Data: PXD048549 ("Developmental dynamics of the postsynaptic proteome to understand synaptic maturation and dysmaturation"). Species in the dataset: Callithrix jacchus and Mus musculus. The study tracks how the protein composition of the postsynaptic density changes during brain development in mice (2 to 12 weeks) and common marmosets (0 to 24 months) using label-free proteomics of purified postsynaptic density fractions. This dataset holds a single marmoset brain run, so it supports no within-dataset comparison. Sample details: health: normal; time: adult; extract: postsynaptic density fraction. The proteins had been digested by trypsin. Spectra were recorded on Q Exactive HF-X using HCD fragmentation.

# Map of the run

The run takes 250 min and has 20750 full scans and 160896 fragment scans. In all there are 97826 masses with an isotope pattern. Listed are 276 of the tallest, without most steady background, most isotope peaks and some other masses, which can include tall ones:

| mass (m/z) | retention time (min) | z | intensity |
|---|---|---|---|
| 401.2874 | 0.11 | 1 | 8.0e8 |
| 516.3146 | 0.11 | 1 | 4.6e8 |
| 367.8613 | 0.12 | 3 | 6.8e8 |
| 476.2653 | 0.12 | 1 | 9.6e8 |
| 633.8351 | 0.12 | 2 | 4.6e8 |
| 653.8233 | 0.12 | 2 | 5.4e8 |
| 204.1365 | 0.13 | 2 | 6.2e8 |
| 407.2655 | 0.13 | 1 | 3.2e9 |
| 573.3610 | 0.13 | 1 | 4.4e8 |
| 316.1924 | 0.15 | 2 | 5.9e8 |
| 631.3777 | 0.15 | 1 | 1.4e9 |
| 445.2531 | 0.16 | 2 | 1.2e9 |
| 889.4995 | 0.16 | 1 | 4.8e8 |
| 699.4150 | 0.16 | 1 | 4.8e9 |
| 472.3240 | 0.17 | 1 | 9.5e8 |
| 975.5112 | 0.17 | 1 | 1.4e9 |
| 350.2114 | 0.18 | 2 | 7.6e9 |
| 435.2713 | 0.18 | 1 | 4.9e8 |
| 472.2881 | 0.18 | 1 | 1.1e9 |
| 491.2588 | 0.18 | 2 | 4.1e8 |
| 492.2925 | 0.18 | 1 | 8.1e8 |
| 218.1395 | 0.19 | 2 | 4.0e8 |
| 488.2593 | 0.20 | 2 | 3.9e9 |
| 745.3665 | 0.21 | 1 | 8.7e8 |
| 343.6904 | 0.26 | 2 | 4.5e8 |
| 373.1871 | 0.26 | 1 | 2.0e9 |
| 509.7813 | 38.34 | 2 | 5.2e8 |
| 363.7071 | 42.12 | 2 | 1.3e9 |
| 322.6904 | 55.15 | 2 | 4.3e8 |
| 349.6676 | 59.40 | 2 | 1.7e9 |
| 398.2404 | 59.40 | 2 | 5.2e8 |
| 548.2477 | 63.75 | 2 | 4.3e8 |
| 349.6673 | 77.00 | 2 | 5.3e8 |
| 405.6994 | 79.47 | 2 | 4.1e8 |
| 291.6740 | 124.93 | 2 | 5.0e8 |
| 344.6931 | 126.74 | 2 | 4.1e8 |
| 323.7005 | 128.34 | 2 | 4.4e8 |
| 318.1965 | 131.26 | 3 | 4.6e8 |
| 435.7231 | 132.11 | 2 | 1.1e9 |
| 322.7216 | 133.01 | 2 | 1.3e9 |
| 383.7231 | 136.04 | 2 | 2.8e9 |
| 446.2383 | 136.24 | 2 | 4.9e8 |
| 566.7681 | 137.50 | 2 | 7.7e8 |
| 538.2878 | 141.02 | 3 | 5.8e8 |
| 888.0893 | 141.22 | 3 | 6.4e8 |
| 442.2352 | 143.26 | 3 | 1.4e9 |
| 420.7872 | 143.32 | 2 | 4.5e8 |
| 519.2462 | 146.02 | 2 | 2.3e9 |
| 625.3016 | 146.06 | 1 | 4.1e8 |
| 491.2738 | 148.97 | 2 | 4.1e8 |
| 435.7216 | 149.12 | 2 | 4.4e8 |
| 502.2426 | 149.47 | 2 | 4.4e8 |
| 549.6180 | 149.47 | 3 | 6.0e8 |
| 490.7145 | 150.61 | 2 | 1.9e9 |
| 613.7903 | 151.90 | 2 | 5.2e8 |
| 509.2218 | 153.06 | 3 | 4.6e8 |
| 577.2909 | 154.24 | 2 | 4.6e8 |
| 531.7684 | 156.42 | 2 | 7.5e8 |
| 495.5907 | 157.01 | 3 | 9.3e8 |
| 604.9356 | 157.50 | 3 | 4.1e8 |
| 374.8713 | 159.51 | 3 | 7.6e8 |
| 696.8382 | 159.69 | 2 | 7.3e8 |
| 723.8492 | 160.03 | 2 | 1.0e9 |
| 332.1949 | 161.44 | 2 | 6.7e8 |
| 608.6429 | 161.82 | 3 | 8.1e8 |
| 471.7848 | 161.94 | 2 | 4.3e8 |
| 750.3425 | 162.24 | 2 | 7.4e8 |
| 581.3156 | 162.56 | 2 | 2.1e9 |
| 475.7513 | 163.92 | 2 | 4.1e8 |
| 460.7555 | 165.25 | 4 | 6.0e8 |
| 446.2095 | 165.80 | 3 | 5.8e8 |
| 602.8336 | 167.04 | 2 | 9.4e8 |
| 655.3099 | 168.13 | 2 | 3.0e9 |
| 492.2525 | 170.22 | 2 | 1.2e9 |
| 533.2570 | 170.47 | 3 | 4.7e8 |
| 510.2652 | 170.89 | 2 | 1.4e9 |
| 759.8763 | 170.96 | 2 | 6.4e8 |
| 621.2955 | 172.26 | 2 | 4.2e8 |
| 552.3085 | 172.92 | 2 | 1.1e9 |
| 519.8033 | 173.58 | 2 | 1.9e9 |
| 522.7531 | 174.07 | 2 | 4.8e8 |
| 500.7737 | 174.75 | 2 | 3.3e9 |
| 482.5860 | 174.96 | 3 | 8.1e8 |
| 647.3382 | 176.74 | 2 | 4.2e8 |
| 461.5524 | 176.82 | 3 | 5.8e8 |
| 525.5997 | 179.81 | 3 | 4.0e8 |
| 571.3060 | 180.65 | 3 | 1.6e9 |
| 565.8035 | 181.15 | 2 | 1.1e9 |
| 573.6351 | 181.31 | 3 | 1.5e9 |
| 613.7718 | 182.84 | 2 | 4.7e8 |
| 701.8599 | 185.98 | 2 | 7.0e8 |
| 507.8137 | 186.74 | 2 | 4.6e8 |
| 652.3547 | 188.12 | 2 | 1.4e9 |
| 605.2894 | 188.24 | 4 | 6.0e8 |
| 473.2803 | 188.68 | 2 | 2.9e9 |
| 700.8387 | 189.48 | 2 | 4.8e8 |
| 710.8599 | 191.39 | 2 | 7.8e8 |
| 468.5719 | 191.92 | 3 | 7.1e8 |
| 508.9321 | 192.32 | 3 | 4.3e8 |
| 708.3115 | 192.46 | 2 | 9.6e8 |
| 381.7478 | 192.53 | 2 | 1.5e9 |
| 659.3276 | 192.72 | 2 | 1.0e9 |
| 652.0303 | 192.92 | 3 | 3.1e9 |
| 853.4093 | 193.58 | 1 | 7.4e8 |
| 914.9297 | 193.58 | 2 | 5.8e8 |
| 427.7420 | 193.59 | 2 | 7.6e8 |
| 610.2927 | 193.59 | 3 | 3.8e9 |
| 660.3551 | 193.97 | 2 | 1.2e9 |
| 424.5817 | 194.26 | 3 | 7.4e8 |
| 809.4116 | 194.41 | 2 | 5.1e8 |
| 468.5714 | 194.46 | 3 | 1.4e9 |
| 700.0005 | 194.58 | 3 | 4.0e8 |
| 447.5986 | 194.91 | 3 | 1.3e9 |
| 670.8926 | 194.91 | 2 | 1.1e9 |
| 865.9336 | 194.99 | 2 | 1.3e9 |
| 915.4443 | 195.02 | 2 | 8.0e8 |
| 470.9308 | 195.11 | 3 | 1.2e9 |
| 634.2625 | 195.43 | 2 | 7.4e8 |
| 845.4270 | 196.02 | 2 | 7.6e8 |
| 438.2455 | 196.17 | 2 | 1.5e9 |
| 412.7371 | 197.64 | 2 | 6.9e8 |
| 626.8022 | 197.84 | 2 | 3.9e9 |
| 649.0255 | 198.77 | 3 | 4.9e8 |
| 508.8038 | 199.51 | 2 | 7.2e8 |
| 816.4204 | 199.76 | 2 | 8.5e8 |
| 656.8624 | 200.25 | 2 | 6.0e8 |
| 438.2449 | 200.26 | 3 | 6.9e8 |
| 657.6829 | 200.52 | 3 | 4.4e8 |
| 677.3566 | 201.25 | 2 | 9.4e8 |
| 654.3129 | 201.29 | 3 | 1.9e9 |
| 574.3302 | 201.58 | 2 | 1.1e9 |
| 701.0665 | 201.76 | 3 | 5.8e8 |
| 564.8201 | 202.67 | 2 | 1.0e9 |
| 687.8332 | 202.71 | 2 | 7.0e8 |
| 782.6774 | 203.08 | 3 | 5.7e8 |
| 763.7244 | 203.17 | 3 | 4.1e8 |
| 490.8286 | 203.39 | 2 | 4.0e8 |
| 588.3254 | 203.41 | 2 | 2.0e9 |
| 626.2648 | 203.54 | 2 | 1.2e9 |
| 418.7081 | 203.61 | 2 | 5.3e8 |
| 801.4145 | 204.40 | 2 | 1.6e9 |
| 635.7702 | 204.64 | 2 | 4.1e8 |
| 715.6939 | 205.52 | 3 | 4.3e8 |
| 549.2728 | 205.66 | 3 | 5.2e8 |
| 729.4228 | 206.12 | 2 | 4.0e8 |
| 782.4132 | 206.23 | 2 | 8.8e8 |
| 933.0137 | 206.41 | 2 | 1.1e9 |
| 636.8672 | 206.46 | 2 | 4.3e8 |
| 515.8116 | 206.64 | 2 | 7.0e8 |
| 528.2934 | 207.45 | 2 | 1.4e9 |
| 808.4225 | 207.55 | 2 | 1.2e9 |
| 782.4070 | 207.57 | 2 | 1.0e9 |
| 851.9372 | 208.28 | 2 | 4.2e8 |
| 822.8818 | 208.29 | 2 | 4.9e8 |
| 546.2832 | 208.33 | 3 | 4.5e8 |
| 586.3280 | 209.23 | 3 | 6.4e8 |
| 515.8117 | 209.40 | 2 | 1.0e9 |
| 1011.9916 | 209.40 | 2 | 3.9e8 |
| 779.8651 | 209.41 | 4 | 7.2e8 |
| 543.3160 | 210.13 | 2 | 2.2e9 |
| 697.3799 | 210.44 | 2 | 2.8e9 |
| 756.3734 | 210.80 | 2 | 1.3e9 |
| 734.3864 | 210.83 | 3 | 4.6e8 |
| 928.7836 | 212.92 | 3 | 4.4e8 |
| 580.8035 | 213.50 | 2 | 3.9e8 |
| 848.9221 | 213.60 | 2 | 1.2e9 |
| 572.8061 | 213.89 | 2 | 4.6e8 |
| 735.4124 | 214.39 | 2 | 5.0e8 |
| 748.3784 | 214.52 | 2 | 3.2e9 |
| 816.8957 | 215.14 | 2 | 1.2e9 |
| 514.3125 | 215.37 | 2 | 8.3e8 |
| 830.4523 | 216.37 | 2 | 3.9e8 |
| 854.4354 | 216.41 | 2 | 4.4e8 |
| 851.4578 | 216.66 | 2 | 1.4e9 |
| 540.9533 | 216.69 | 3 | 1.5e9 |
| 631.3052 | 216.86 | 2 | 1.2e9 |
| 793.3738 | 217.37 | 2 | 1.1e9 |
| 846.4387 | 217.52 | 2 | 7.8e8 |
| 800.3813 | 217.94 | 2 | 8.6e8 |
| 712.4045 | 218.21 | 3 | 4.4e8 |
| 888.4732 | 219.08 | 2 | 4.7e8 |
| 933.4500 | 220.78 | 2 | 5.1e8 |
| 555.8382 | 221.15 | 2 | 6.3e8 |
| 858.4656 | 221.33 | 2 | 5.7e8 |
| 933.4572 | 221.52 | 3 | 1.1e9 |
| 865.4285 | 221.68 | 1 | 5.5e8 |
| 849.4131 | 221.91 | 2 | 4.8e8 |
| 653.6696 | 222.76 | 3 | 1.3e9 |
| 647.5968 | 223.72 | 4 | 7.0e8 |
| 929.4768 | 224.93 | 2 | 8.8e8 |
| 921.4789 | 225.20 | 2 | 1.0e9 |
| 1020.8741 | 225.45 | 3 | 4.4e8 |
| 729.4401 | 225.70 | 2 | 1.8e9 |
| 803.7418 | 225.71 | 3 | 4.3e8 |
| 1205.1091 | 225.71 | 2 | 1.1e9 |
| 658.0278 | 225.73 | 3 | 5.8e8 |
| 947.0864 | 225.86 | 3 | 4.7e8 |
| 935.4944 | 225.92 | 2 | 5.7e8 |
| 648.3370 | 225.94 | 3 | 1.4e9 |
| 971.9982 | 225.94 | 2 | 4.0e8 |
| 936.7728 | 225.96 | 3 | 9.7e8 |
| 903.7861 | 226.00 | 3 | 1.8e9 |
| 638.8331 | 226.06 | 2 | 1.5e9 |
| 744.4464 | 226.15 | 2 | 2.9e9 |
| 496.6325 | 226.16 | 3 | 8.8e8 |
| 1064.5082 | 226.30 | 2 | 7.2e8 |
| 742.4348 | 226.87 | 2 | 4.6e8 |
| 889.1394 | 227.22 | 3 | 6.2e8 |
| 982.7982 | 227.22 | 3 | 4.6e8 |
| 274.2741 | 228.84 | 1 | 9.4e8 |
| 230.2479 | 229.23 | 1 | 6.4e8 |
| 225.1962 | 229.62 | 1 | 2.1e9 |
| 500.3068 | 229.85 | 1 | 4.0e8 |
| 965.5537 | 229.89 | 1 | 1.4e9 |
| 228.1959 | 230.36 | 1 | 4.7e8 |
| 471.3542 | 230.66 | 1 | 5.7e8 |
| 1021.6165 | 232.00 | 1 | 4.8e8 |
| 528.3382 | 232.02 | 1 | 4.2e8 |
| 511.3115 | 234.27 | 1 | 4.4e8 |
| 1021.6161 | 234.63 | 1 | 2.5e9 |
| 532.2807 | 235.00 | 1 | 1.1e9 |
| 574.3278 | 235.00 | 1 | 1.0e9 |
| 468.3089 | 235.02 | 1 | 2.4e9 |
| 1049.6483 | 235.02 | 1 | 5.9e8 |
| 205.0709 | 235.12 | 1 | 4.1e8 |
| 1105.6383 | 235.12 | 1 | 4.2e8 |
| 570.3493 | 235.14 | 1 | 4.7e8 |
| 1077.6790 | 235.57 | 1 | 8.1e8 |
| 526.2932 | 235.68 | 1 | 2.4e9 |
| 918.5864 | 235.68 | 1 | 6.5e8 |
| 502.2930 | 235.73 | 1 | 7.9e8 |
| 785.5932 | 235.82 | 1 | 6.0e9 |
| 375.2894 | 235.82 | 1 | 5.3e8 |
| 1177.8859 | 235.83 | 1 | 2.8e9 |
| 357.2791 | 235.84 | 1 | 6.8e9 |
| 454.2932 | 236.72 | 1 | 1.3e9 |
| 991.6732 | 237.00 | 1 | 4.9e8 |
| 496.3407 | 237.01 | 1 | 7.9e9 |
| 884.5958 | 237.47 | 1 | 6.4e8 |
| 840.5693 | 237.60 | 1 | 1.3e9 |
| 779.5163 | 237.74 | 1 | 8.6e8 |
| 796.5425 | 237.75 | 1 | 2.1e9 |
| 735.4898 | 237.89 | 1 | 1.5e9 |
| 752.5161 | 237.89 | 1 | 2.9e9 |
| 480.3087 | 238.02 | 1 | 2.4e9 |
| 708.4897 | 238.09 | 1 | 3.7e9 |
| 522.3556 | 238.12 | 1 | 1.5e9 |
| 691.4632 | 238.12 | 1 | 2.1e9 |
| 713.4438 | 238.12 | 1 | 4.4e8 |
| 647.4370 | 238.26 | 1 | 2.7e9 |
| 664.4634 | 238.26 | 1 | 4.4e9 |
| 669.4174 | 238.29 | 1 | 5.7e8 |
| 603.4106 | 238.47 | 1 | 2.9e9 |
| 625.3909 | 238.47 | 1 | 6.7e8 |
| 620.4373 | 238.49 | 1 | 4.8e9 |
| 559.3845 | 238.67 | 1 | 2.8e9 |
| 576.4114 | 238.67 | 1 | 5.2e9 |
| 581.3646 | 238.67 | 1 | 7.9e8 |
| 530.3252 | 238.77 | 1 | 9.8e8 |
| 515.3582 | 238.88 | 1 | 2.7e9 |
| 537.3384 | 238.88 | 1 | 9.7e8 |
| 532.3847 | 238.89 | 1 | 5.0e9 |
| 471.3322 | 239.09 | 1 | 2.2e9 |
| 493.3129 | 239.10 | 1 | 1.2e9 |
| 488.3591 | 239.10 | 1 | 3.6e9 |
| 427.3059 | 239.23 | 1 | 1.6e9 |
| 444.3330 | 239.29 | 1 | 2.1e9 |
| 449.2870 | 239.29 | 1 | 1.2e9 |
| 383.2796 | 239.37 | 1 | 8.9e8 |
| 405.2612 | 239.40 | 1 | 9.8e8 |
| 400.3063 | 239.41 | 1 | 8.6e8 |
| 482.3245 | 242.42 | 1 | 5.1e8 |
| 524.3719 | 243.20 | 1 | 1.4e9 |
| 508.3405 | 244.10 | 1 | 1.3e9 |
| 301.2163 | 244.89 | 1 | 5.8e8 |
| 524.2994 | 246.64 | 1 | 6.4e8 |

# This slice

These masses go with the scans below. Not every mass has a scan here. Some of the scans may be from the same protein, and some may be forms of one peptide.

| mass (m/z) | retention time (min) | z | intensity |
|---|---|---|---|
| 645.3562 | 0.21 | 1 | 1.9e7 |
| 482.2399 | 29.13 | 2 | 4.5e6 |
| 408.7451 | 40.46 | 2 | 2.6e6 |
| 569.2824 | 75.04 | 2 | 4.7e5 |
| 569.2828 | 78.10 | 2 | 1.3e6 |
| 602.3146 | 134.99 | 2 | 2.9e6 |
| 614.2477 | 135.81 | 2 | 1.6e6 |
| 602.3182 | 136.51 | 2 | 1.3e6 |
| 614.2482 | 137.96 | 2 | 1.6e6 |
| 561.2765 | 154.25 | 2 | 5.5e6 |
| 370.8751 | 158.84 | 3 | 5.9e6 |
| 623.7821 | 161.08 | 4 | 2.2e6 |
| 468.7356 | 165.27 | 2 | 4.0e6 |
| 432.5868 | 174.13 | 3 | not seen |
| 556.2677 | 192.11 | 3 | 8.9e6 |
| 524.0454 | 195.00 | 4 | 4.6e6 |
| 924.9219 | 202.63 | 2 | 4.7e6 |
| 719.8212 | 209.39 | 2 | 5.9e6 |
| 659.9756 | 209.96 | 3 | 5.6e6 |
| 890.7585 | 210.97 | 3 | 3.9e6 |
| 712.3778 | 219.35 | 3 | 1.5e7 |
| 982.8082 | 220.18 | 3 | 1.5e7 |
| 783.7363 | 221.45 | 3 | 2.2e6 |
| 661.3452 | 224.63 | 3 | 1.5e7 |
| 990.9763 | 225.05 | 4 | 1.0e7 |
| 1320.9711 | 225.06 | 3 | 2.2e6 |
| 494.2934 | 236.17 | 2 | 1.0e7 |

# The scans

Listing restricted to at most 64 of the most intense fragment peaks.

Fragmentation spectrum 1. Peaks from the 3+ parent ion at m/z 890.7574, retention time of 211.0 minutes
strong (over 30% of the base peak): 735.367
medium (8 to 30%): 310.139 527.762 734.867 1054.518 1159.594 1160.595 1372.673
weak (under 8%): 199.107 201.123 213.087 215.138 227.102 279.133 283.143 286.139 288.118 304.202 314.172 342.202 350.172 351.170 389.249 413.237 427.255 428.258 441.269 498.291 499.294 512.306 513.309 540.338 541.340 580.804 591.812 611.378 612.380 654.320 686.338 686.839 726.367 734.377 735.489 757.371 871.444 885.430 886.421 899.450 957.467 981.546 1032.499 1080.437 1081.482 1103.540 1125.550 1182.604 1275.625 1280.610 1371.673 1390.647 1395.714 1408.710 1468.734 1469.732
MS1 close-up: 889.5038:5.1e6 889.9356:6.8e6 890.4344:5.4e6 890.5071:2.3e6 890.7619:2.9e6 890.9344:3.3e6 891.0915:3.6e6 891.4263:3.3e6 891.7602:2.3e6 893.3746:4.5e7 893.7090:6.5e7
Match: KEIEDAAQFATADPEPPLEELGYH
Estimated probability: 90%
Not ruled out: none found
Source protein: Pyruvate dehydrogenase E1 component subunit alpha (F6YAV3)
Marked peaks:
527.76  y9^2
686.34  b6
757.37  b7
885.43  b8
957.47  y8
1032.50  b9
1054.52  y9
1103.54  b10
1275.63  b12
1280.61  y11
1390.65  b13

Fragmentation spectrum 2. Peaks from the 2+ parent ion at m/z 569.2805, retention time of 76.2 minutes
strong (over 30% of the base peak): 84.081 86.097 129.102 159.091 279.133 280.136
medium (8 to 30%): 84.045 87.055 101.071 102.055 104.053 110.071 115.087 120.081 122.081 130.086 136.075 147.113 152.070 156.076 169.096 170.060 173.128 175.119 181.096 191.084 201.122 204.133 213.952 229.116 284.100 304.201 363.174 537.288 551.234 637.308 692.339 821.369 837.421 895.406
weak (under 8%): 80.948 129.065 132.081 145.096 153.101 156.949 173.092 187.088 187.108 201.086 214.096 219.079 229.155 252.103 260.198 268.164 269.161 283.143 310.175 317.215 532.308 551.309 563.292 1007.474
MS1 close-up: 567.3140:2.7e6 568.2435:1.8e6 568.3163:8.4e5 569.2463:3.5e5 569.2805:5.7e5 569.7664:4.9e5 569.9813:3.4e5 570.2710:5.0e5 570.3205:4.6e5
Match: WNSISSASTGK
Estimated probability: 90%
Not ruled out: none found
Source protein: Metadherin (MTDH, A0A8I3WJQ3)
Marked peaks:
84.08  immonium K-17
86.10  immonium L/I
87.06  immonium N
129.10  y1-18
130.09  y1-17
147.11  y1
159.09  immonium W
187.11  y2-17
204.13  y2
284.10  b2-17
637.31  y7
837.42  y9

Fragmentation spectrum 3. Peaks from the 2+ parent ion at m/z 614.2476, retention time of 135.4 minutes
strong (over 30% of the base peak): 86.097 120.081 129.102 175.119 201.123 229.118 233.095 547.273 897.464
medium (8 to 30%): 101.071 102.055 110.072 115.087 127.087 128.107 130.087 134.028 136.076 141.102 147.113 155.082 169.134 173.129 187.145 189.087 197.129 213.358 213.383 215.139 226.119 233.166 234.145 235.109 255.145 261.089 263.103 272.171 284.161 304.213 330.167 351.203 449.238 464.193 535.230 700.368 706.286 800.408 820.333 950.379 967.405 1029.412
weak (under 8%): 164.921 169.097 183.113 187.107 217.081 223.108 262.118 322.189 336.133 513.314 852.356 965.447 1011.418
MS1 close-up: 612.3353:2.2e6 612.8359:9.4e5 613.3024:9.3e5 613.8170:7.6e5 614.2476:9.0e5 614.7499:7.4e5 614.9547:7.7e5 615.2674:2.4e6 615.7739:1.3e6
Match: C[+58.0055]VFNGNAGAC[+58.0055]R
Estimated probability: 99%
Not ruled out: none found
Source protein: Synaptogyrin (SYNGR3, U3DGF9)
Marked peaks:
120.08  immonium F
134.03  a1
175.12  y1
233.10  a2
261.09  b2
336.13  y2
464.19  y4
535.23  y5
706.29  y7
820.33  y8
950.38  y9-17
967.41  y9

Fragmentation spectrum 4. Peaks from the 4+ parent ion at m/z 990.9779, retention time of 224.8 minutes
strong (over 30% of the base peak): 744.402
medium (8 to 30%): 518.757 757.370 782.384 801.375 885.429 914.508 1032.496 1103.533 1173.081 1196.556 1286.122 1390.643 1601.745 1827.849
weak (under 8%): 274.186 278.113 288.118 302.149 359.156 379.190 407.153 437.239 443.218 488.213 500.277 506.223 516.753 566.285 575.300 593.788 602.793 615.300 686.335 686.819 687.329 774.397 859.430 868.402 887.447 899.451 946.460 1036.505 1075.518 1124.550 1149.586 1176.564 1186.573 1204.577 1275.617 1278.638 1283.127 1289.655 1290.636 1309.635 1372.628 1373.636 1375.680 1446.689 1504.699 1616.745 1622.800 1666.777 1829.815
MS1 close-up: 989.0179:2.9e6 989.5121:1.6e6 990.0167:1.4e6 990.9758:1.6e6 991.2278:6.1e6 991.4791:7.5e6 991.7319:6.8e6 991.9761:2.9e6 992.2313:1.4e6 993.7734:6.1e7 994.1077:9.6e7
Compared with scan 1, the neutral mass is about 1290.63 Da heavier. The peaks in common include that scan's b6, b7, b8, b9, b10, b12 and b13. Shifted by that mass, divided by the ion's charge: scan 1's y9^2 to 1173.08 (y20^2 here).
Match: KEIEDAAQFATADPEPPLEELGYHIYSSDPPFEVR
Estimated probability: 99%
Not ruled out: none found
Source protein: Pyruvate dehydrogenase E1 component subunit alpha (F6YAV3)
Marked peaks:
274.19  y2
288.12  int. TAD
359.16  int. ATAD
379.19  b7^2
437.24  int. EPPL
443.22  b8^2
516.75  b9^2
566.29  int. PPLEE
593.79  b11-18^2
602.79  b11^2
615.30  b5
686.34  b6
686.82  b13-18^2
744.40  y6
757.37  b7
782.38  y20^3
859.43  y7
868.40  b8-17
885.43  b8
946.46  y8
1032.50  b9
1103.53  b10
1124.55  y19^2
1173.08  y20^2
1176.56  b22^2
1186.57  b11-18
1196.56  y10
1204.58  b11
1275.62  b12
1286.12  y22^2
1309.64  y11
1372.63  b13-18
1373.64  b13-18 M+1
1390.64  b13
1446.69  y12
1616.75  b15
1666.78  y14

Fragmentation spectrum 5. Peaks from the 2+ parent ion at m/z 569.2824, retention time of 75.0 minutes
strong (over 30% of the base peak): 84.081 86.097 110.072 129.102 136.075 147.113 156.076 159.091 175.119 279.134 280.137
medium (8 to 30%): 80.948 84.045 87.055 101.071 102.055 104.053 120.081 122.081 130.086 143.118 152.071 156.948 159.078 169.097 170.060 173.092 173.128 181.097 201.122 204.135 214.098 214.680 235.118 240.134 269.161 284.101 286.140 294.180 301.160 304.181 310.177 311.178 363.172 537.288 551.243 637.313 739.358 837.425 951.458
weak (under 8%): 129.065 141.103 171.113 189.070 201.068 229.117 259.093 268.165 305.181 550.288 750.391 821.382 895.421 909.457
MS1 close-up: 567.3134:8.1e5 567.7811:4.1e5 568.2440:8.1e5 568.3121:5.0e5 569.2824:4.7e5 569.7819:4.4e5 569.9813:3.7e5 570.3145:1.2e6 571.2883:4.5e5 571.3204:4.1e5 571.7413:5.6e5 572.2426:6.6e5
The same precursor as scan 2. The peaks in common include that scan's y1, y2, y7 and y9.
Match: WNSISSASTGK
Estimated probability: 99%
Not ruled out: none found
Source protein: Metadherin (MTDH, A0A8I3WJQ3)
Marked peaks:
84.08  immonium K-17
86.10  immonium L/I
87.06  immonium N
129.10  y1-18
130.09  y1-17
147.11  y1
159.09  immonium W
204.14  y2
284.10  b2-17
305.18  y3
550.29  y6
637.31  y7
750.39  y8
837.43  y9
951.46  y10

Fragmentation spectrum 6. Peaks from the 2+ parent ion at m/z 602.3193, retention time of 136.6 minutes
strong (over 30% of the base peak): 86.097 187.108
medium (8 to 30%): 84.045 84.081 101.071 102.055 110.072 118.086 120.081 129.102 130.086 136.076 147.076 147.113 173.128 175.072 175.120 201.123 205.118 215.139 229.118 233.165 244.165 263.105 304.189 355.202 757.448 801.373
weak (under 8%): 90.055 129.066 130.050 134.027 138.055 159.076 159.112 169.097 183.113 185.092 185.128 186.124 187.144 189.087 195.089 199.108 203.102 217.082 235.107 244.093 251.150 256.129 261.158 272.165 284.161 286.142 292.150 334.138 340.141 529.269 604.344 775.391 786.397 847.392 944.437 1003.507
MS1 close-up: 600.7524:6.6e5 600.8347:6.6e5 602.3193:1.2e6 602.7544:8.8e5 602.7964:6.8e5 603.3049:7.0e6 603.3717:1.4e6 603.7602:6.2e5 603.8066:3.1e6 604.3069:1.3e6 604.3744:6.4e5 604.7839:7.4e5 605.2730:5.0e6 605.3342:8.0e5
Match: TVEVAEGETLR
Estimated probability: 90%
Not ruled out: none found
Source protein: Metadherin (MTDH, A0A8I3WJQ3)
Marked peaks:
84.05  immonium E-18
86.10  immonium L/I
102.06  immonium E
173.13  a2
175.12  y1
183.11  b2-18
201.12  b2
775.39  y7
1003.51  y9

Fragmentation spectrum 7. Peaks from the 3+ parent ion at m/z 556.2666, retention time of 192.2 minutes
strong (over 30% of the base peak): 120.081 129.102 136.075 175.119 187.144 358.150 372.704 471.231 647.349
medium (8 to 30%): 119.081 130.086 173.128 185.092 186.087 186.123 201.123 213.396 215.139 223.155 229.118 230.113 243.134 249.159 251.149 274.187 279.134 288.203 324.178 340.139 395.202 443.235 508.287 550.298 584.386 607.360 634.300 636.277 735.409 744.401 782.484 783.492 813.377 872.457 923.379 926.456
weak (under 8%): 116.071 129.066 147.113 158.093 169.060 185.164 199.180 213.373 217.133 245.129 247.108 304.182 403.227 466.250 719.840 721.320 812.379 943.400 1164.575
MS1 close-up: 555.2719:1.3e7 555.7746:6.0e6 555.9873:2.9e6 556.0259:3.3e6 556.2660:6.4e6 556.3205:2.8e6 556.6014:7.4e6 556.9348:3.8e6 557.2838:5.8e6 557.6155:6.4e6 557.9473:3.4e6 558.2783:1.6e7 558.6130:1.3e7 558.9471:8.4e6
Match: GYHIYSSDPPFEVR
Estimated probability: 99%
Not ruled out: none found
Source protein: Pyruvate dehydrogenase E1 component subunit alpha (F6YAV3)
Marked peaks:
120.08  immonium F
136.08  immonium Y
158.09  y1-17
175.12  y1
201.12  int. EV-28
217.13  int. PF-28
223.16  int. HI-28
229.12  int. EV
245.13  int. PF
251.15  int. HI
274.19  y2
324.18  y5^2
340.14  b3-18
358.15  b3
372.70  y6^2
403.23  y3
443.24  a4
471.23  b4
550.30  y4
634.30  b5
647.35  y5
721.32  b6
744.40  y6
923.38  b8

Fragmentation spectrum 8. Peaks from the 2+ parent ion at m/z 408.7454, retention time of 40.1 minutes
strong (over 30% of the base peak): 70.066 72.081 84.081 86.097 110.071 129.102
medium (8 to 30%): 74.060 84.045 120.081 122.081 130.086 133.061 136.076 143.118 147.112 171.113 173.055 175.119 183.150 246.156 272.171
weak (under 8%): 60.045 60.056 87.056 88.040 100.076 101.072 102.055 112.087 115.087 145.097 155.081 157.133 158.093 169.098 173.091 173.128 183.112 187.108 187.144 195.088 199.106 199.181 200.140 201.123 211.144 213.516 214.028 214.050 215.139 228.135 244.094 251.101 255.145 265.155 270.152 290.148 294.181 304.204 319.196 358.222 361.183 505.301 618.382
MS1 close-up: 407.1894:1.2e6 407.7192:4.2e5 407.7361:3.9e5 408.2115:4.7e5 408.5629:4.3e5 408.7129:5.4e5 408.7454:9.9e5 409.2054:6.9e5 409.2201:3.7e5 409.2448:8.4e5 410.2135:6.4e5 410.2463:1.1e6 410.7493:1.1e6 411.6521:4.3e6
Match: TPLSVTAK
Estimated probability: 98%
Not ruled out: none found
Source protein: Metadherin (MTDH, A0A8I3WJQ3)
Marked peaks:
60.05  immonium S
70.07  immonium P
72.08  immonium V
74.06  a1
84.08  immonium K-17
86.10  immonium L/I
129.10  y1-18
130.09  y1-17
145.10  int. TA-28
147.11  y1
155.08  int. TA-18
169.10  int. SV-18
171.11  a2
173.09  int. TA
183.15  int. PL-28
187.11  int. SV
199.11  b2
200.14  y2-18
201.12  y2-17
211.14  int. PL
294.18  b3-18
319.20  y3
358.22  y7^2
505.30  y5
618.38  y6

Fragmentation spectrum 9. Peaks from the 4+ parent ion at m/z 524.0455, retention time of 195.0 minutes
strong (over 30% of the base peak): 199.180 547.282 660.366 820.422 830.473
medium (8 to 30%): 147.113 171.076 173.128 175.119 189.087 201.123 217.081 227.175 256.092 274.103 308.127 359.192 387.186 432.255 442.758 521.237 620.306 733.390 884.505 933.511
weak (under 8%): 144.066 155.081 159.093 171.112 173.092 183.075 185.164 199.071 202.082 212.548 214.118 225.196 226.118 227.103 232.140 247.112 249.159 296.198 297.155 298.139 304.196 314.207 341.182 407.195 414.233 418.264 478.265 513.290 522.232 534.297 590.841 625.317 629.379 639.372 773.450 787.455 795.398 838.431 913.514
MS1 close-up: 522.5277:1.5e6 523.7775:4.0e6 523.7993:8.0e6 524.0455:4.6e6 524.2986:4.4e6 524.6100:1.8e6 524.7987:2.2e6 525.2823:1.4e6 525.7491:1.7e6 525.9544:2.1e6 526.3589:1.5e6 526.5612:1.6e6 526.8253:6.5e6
Match: KREETVVAPGAAPDDLALLK
Estimated probability: 90%
Not ruled out: none found
Source protein: Metadherin (MTDH, A0A8I3WJQ3)
Marked peaks:
147.11  y1
442.76  y8^2
534.30  b10^2
787.46  y7
884.51  y8
913.51  b8
Likely interfering peptide: LLSIVNVC[+58.0055]K/2 at m/z 523.80, with b2 227.18, y2 308.13, b3 314.21, y3 407.20, y4 521.24, y5 620.31, y6 733.39, y7 820.42, y8 933.51

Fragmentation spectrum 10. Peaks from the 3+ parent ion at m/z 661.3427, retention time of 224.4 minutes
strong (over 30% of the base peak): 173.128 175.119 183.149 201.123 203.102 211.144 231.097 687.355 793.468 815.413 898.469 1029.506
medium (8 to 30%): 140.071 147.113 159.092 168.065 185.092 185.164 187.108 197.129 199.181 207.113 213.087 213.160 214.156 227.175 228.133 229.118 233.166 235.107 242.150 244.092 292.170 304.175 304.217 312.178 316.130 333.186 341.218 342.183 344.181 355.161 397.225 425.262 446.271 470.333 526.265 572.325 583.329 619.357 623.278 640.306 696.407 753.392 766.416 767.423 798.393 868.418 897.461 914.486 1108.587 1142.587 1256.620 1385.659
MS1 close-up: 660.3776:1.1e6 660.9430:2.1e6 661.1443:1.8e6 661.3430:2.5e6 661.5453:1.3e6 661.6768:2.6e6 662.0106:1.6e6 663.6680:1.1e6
Match: TVPLWENIDVQDFIHR
Estimated probability: 99%
Not ruled out: none found
Source protein: Cadherin-9 preproprotein (CDH9, U3ECE5)
Marked peaks:
159.09  immonium W
173.13  a2
175.12  y1
201.12  b2
312.18  y2
344.18  y5^2
397.23  int. PLW
425.26  y3
526.27  int. PLWE
572.33  y4
640.31  int. PLWEN
687.36  y5
753.39  int. PLWENI
798.39  y6-17
815.41  y6
897.46  y7-17
914.49  y7
1029.51  y8
1142.59  y9
1256.62  y10
1385.66  y11

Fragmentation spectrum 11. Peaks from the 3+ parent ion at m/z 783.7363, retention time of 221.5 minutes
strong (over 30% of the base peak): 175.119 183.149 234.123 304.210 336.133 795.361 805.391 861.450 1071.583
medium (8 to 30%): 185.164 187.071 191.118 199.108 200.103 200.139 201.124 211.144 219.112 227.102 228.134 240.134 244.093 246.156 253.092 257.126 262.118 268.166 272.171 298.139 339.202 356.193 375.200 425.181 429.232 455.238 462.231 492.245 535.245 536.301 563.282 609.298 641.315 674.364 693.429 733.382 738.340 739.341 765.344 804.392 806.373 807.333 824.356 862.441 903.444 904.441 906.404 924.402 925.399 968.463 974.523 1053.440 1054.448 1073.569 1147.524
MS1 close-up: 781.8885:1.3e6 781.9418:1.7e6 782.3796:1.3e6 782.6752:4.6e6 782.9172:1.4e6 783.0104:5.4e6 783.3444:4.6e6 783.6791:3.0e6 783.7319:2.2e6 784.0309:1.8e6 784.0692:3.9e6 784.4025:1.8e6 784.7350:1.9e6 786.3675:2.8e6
Match: NFYGGN[+0.9840]GIVGAQVPLGAGIALAC[+58.0055]K
Estimated probability: 85%
Not ruled out: none found
Source protein: Pyruvate dehydrogenase E1 component subunit alpha (F6YAV3)
Marked peaks:
228.13  int. VGA
234.12  a2
257.13  int. GAQ
262.12  b2
268.17  int. PLG
339.20  int. PLGA
356.19  int. VGAQ
425.18  b3
492.25  y4
536.30  y11^2
563.28  y5
733.38  y7
807.33  b8-17
824.36  b8
861.45  y9
906.40  b9-17
974.52  y10
1071.58  y11

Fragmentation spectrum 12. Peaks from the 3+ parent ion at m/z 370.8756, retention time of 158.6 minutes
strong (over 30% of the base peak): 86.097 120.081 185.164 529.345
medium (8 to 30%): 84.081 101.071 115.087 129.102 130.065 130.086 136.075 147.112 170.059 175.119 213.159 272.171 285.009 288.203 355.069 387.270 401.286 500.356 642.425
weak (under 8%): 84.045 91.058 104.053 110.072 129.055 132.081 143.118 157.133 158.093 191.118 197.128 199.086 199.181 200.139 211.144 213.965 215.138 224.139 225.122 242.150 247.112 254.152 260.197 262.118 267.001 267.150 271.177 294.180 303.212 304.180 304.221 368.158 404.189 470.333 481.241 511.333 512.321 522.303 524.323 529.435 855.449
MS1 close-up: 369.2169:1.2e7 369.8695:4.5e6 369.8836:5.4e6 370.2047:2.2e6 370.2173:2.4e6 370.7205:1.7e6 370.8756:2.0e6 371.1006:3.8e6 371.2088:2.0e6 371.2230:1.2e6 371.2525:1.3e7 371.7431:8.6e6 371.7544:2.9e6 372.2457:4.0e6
Match: AALC[+58.0055]AVHVIR
Estimated probability: 98%
Not ruled out: none found
Source protein: AP-1 complex subunit gamma-1 (Ap1g1, P22892, Mus musculus)
Marked peaks:
86.10  immonium L/I
110.07  immonium H
115.09  a2
158.09  y1-17
175.12  y1
254.15  y4-17^2
271.18  y2-17
288.20  y2
387.27  y3
855.45  y7

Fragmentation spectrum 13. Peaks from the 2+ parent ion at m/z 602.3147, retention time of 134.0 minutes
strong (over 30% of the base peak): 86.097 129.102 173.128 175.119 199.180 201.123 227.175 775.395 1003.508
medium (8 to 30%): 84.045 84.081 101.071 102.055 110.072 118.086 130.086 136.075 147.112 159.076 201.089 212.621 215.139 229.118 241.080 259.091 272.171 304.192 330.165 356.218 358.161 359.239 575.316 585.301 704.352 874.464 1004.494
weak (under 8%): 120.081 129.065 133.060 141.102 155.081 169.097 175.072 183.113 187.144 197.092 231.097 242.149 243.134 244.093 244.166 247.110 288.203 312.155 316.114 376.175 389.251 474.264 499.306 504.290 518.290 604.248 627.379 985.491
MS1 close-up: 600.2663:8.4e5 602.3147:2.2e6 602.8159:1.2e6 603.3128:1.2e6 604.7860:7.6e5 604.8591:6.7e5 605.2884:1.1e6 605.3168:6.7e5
Same precursor as scan 6, but 3 min earlier. The peaks in common include that scan's b2, y1, y7 and y9.
Match: TVEVAEGETLR
Estimated probability: 99%
Not ruled out: none found
Source protein: Metadherin (MTDH, A0A8I3WJQ3)
Marked peaks:
84.05  immonium E-18
86.10  immonium L/I
102.06  immonium E
173.13  a2
175.12  y1
183.11  b2-18
187.14  int. TL-28
201.12  b2
215.14  int. TL
229.12  int. VE
231.10  int. ET
288.20  y2
312.16  b3-18
316.11  int. EGE
330.17  b3
389.25  y3
518.29  y4
575.32  y5
704.35  y6
775.40  y7
874.46  y8
985.49  y9-18
1003.51  y9

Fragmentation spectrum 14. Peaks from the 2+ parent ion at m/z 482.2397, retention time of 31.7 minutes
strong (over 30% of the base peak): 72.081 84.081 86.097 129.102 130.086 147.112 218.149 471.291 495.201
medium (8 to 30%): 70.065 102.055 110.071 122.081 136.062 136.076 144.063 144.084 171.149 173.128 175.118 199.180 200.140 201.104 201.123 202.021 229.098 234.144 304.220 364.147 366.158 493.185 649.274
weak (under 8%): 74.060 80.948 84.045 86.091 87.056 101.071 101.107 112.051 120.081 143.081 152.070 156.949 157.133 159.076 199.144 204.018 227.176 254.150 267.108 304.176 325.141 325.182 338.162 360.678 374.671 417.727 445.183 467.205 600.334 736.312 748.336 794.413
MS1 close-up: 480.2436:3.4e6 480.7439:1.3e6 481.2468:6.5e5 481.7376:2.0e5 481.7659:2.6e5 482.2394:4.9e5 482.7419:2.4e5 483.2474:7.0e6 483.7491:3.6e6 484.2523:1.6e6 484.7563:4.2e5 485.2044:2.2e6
Match: unidentified

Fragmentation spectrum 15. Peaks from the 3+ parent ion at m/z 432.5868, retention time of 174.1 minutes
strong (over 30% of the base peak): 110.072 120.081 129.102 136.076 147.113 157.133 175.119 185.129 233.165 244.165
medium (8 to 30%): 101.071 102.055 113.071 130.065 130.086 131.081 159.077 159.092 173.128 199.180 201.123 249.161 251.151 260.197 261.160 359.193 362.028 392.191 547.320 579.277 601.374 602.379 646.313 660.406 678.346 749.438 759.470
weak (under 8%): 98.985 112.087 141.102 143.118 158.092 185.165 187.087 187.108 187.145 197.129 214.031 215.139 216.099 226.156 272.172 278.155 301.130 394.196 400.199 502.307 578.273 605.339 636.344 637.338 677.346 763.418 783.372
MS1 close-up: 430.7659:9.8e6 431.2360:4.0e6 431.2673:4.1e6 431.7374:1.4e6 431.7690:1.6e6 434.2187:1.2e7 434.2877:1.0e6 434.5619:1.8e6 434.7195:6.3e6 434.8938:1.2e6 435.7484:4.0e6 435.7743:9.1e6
Match: ASQLHVLSAITR
Estimated probability: 90%
Not ruled out: none found
Source protein: Peroxisomal ATPase PEX6 (PEX6, A0A8I3X4P6)
Marked peaks:
101.07  immonium Q
110.07  immonium H
112.09  immonium R-17
131.08  a2
158.09  y1-17
159.08  b2
175.12  y1
547.32  y5
636.34  b6
660.41  y6
749.44  b7
759.47  y7

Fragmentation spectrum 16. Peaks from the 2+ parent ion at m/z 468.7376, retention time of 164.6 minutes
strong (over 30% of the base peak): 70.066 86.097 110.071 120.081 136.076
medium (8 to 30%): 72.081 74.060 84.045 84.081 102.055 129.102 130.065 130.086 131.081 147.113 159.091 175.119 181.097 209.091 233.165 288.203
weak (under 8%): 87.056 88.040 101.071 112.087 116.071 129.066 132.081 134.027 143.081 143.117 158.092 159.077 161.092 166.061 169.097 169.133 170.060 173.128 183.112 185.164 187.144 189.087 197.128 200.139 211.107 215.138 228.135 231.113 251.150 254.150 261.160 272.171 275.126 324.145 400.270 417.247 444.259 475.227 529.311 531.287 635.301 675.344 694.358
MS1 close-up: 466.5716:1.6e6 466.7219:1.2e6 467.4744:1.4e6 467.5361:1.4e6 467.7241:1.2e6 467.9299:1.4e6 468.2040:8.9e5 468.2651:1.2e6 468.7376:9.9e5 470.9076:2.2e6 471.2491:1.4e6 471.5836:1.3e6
Match: STIVDC[+58.0055]LK
Estimated probability: 90%
Not ruled out: none found
Source protein: AP-1 complex subunit gamma-1 (Ap1g1, P22892, Mus musculus)
Marked peaks:
72.08  immonium V
74.06  immonium T
84.08  immonium K-17
86.10  immonium L/I
88.04  immonium D
129.10  y1-18
130.09  y1-17
147.11  y1
161.09  a2
189.09  b2
635.30  y5

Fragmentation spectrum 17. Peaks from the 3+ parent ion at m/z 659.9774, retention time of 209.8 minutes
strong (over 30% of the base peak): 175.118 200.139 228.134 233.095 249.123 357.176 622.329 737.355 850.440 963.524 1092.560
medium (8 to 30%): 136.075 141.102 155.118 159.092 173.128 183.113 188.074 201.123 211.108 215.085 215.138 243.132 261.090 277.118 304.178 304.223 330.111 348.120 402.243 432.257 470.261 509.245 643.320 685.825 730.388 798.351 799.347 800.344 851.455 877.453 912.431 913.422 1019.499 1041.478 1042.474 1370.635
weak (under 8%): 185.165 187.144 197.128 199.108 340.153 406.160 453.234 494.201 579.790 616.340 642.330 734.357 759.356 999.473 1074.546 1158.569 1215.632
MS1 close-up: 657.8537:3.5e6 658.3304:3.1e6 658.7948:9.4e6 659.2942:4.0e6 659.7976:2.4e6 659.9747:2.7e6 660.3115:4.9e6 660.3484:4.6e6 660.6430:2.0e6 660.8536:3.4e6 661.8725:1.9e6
Match: C[+58.0055]VSIFPDSGHFNVDNIR
Estimated probability: 99%
Not ruled out: none found
Source protein: T-complex protein 1 subunit theta (CCT8, U3BFL1)
Marked peaks:
175.12  y1
233.10  a2
261.09  b2
330.11  b3-18
348.12  b3
357.18  y6-17^2
402.24  y3
494.20  int. PDSGH
579.79  y10^2
616.34  y5
685.83  y12^2
730.39  y6
759.36  y13^2
877.45  y7
1158.57  y10
1370.64  y12

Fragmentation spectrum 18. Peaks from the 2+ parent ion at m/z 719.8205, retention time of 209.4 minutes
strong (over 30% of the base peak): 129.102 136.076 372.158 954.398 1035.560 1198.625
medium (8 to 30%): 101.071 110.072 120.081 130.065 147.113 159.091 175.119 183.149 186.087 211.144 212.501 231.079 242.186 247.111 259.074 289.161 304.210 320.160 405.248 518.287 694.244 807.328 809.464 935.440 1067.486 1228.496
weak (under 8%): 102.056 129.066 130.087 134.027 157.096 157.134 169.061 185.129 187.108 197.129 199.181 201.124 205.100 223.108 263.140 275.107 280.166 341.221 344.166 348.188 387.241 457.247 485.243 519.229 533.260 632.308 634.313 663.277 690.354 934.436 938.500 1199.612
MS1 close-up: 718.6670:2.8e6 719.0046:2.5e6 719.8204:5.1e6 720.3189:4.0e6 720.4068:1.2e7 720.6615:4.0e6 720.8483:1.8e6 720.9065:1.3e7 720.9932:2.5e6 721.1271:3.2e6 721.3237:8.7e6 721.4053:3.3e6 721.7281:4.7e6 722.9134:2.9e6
Match: LPC[+58.0055]IFIC[+58.0055]EN[+0.9840]NR
Estimated probability: 90%
Not ruled out: LPC[+58.0055]IFIC[+58.0055]ENN[+0.9840]R - 5%
Positional isomers that this scan does not fully resolve.
Source protein: Pyruvate dehydrogenase E1 component subunit alpha (F6YAV3)
Marked peaks for the leading candidate:
102.06  immonium E
120.08  immonium F
175.12  y1
183.15  a2
211.14  b2
289.16  y2
344.17  a3
372.16  b3
457.25  a4
485.24  b4
519.23  int. PC[+58.0055]IF
632.31  b5
663.28  y10^2
694.24  y5
807.33  y6
954.40  y7
1067.49  y8
1228.50  y9

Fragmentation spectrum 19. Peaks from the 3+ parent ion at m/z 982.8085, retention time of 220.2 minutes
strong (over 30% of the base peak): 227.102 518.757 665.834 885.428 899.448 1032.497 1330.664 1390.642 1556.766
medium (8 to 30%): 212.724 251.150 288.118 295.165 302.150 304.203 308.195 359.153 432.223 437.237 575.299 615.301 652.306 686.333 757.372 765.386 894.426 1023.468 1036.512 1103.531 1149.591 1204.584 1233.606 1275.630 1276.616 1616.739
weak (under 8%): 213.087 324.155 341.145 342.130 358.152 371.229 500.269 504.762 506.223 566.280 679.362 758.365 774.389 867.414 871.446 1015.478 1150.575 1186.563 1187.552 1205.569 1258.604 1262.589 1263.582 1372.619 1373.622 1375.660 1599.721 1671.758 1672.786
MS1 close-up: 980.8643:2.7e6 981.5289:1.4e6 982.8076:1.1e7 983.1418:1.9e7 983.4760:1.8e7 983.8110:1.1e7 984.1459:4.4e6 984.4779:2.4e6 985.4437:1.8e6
Against scan 1, the neutral mass is about 276.15 Da heavier. Shared peaks include that scan's b6, b7, b8, b9, b10, b12 and b13. Shifted by that mass, divided by the ion's charge: that scan's y8 to 1233.61 (y10 here), y9 to 1330.66 (y11 here), y9^2 to 665.83 (y11^2 here), y11 to 1556.77 (y13 here).
Match: KEIEDAAQFATADPEPPLEELGYHIY
Estimated probability: 99%
Not ruled out: none found
Source protein: Pyruvate dehydrogenase E1 component subunit alpha (F6YAV3)
Marked peaks:
213.09  int. DP
227.10  int. PE
251.15  int. HI
288.12  int. TAD
295.17  y2
308.20  int. PPL
324.16  int. PEP
342.13  int. DPE
358.15  int. GYH
359.15  int. ATAD
371.23  b3
432.22  y3
437.24  int. EPPL
500.27  b4
566.28  int. PPLEE
615.30  b5
652.31  y5
665.83  y11^2
679.36  int. PPLEEL
686.33  b6
757.37  b7
765.39  y6
867.41  b8-18
885.43  b8
894.43  y7
1015.48  b9-17
1023.47  y8
1032.50  b9
1103.53  b10
1186.56  b11-18
1187.55  b11-17
1204.58  b11
1233.61  y10
1258.60  b12-17
1275.63  b12
1330.66  y11
1372.62  b13-18
1373.62  b13-17
1390.64  b13
1556.77  y13
1599.72  b15-17
1616.74  b15
1671.76  y14

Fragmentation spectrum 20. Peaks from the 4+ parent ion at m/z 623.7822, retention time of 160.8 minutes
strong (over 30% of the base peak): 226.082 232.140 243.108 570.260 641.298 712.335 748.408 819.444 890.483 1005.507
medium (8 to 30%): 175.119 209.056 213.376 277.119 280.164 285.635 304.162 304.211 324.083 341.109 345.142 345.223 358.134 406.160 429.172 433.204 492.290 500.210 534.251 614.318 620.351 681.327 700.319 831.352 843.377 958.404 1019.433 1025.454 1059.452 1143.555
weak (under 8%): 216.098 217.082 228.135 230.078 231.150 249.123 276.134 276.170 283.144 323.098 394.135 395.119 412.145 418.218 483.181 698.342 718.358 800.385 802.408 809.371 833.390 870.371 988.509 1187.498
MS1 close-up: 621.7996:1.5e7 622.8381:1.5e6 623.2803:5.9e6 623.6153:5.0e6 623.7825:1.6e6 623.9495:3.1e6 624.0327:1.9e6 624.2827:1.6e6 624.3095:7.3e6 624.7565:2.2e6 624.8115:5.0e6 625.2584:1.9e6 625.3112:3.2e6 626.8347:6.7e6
Match: KTEPSAWSQDTGDANAN[+0.9840]GKDWGR
Estimated probability: 65%
Not ruled out: none found
Source protein: Metadherin (MTDH, A0A8I3WJQ3), if the peptide is right
Marked peaks:
175.12  y1
232.14  y2
418.22  y3
614.32  b6
718.36  y6
800.39  b7
833.39  y7
1187.50  y11-17

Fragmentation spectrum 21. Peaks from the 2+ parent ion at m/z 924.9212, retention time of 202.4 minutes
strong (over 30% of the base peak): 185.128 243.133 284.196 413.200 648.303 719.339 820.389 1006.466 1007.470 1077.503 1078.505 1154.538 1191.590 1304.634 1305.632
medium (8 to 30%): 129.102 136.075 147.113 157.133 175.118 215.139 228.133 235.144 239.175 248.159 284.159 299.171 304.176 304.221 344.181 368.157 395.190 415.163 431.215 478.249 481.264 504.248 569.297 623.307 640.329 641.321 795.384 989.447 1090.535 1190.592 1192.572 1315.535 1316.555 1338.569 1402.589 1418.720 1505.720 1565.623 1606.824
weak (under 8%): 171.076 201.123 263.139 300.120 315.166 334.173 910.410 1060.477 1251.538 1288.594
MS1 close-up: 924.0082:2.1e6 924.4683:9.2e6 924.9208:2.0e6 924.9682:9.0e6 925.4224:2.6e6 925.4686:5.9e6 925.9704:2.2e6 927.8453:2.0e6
Match: IAVYSC[+58.0055]PFDGM[+15.9949]ITETK
Estimated probability: 95%
Not ruled out: none found
Source protein: T-complex protein 1 subunit theta (CCT8, U3BFL1)
Marked peaks:
129.10  y1-18
136.08  immonium Y
147.11  y1
157.13  a2
185.13  b2
248.16  y2
284.20  b3
478.25  y4
795.38  y7
910.41  y8
1090.54  y10-64
1154.54  y10
1315.54  y11
1402.59  y12
1565.62  y13

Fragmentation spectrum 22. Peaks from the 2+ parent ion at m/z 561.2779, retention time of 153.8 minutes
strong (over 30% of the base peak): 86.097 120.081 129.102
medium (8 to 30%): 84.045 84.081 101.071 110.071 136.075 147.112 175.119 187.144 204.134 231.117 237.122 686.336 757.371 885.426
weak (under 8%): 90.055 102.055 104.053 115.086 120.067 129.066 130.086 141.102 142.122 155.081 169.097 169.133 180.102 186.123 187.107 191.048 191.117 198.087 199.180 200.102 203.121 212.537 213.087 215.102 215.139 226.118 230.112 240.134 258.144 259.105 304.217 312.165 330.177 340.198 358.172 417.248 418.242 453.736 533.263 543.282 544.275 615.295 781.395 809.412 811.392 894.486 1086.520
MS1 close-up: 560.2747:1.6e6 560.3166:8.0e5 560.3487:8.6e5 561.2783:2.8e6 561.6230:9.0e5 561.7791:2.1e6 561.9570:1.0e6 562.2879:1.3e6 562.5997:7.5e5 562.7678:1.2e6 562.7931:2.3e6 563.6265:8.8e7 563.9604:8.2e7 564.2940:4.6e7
Compared with scan 1, this peptide measures about 1548.71 Da lighter. Shared peaks include that scan's b6, b7 and b8.
Match: KEIEDAAQFA
Estimated probability: 85%
Not ruled out: none found
Source protein: Pyruvate dehydrogenase E1 component subunit alpha (F6YAV3)
Marked peaks:
84.05  immonium E-18
84.08  immonium K-17
86.10  immonium L/I
90.06  y1
101.07  immonium Q
102.06  immonium E
120.08  immonium F
237.12  y2
240.13  b2-18
258.14  b2
615.30  b5
686.34  b6
757.37  b7
885.43  b8

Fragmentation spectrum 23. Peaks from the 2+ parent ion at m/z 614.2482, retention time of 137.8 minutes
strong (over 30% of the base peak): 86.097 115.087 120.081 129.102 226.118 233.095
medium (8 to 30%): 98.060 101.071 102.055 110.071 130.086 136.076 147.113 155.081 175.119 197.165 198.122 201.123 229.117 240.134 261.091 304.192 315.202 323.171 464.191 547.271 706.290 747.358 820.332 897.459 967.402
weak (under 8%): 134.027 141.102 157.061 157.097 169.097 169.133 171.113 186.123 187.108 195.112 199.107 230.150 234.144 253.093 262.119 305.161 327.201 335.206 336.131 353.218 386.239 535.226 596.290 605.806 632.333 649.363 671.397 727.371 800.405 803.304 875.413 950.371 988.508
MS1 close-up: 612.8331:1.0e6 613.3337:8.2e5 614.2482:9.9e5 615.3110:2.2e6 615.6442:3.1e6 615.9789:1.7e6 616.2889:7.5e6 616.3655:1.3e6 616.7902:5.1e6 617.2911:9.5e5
Same precursor as scan 3, but 2 min later. The peaks in common include that scan's b2, y1, y2, y4, y5, y7, y8 and y9.
Match: C[+58.0055]VFNGNAGAC[+58.0055]R
Estimated probability: 99%
Not ruled out: none found
Source protein: Synaptogyrin (SYNGR3, U3DGF9)
Marked peaks:
120.08  immonium F
134.03  a1
175.12  y1
233.10  a2
261.09  b2
336.13  y2
464.19  y4
535.23  y5
706.29  y7
803.30  b8-18
820.33  y8
950.37  y9-17
967.40  y9

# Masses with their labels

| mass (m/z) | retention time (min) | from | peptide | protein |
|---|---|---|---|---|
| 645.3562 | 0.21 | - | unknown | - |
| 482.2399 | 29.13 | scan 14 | unknown | - |
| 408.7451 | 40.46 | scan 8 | TPLSVTAK | MTDH |
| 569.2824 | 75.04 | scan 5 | WNSISSASTGK | MTDH |
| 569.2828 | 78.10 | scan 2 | WNSISSASTGK | MTDH |
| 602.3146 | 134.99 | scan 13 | TVEVAEGETLR | MTDH |
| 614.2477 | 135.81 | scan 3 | C[+58.0055]VFNGNAGAC[+58.0055]R | SYNGR3 |
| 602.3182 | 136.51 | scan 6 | TVEVAEGETLR | MTDH |
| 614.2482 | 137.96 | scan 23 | C[+58.0055]VFNGNAGAC[+58.0055]R | SYNGR3 |
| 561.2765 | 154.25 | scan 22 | KEIEDAAQFA | Pyruvate dehydrogenase E1 component subunit alpha (F6YAV3) |
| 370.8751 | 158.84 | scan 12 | AALC[+58.0055]AVHVIR | Ap1g1 |
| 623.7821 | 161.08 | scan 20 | KTEPSAWSQDTGDANAN[+0.9840]GKDWGR (uncertain) | MTDH, if the peptide is right |
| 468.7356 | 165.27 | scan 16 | STIVDC[+58.0055]LK | Ap1g1 |
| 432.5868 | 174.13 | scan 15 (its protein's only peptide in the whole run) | ASQLHVLSAITR | PEX6 (rests on one peptide) |
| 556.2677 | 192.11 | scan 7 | GYHIYSSDPPFEVR | Pyruvate dehydrogenase E1 component subunit alpha (F6YAV3) |
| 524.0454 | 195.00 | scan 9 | KREETVVAPGAAPDDLALLK | MTDH |
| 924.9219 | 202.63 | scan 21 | IAVYSC[+58.0055]PFDGM[+15.9949]ITETK | CCT8 |
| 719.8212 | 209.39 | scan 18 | LPC[+58.0055]IFIC[+58.0055]EN[+0.9840]NR (site uncertain) | Pyruvate dehydrogenase E1 component subunit alpha (F6YAV3) |
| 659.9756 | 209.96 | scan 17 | C[+58.0055]VSIFPDSGHFNVDNIR | CCT8 |
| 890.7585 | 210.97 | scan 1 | KEIEDAAQFATADPEPPLEELGYH | Pyruvate dehydrogenase E1 component subunit alpha (F6YAV3) |
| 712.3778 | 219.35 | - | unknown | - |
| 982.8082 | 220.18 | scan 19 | KEIEDAAQFATADPEPPLEELGYHIY | Pyruvate dehydrogenase E1 component subunit alpha (F6YAV3) |
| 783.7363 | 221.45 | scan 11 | NFYGGN[+0.9840]GIVGAQVPLGAGIALAC[+58.0055]K | Pyruvate dehydrogenase E1 component subunit alpha (F6YAV3) |
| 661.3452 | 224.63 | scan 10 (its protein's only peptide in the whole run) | TVPLWENIDVQDFIHR | CDH9 (rests on one peptide) |
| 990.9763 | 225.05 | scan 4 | KEIEDAAQFATADPEPPLEELGYHIYSSDPPFEVR | Pyruvate dehydrogenase E1 component subunit alpha (F6YAV3) |
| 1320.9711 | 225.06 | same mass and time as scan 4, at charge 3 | KEIEDAAQFATADPEPPLEELGYHIYSSDPPFEVR | Pyruvate dehydrogenase E1 component subunit alpha (F6YAV3) |
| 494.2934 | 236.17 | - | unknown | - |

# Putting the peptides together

- Scans 1, 4, 7, 11, 18, 19 and 22: 7 peptides of Pyruvate dehydrogenase E1 component subunit alpha (F6YAV3). These scans cover residues 195-218, 252-262 and 380-414 of its 426 residues.
- Scans 2, 5, 6, 8, 9 and 13: 4 peptides of Metadherin (MTDH, A0A8I3WJQ3). These scans cover residues 88-107, 132-150 and 304-314 of its 613 residues. Scan 20 may belong here too.
- Scans 12 and 16: 2 peptides of AP-1 complex subunit gamma-1 (Ap1g1, P22892, Mus musculus). These scans cover residues 157-166 and 348-355 of its 822 residues.
- Scans 17 and 21: 2 peptides of T-complex protein 1 subunit theta (CCT8, U3BFL1). These scans cover residues 187-203 and 239-254 of its 548 residues.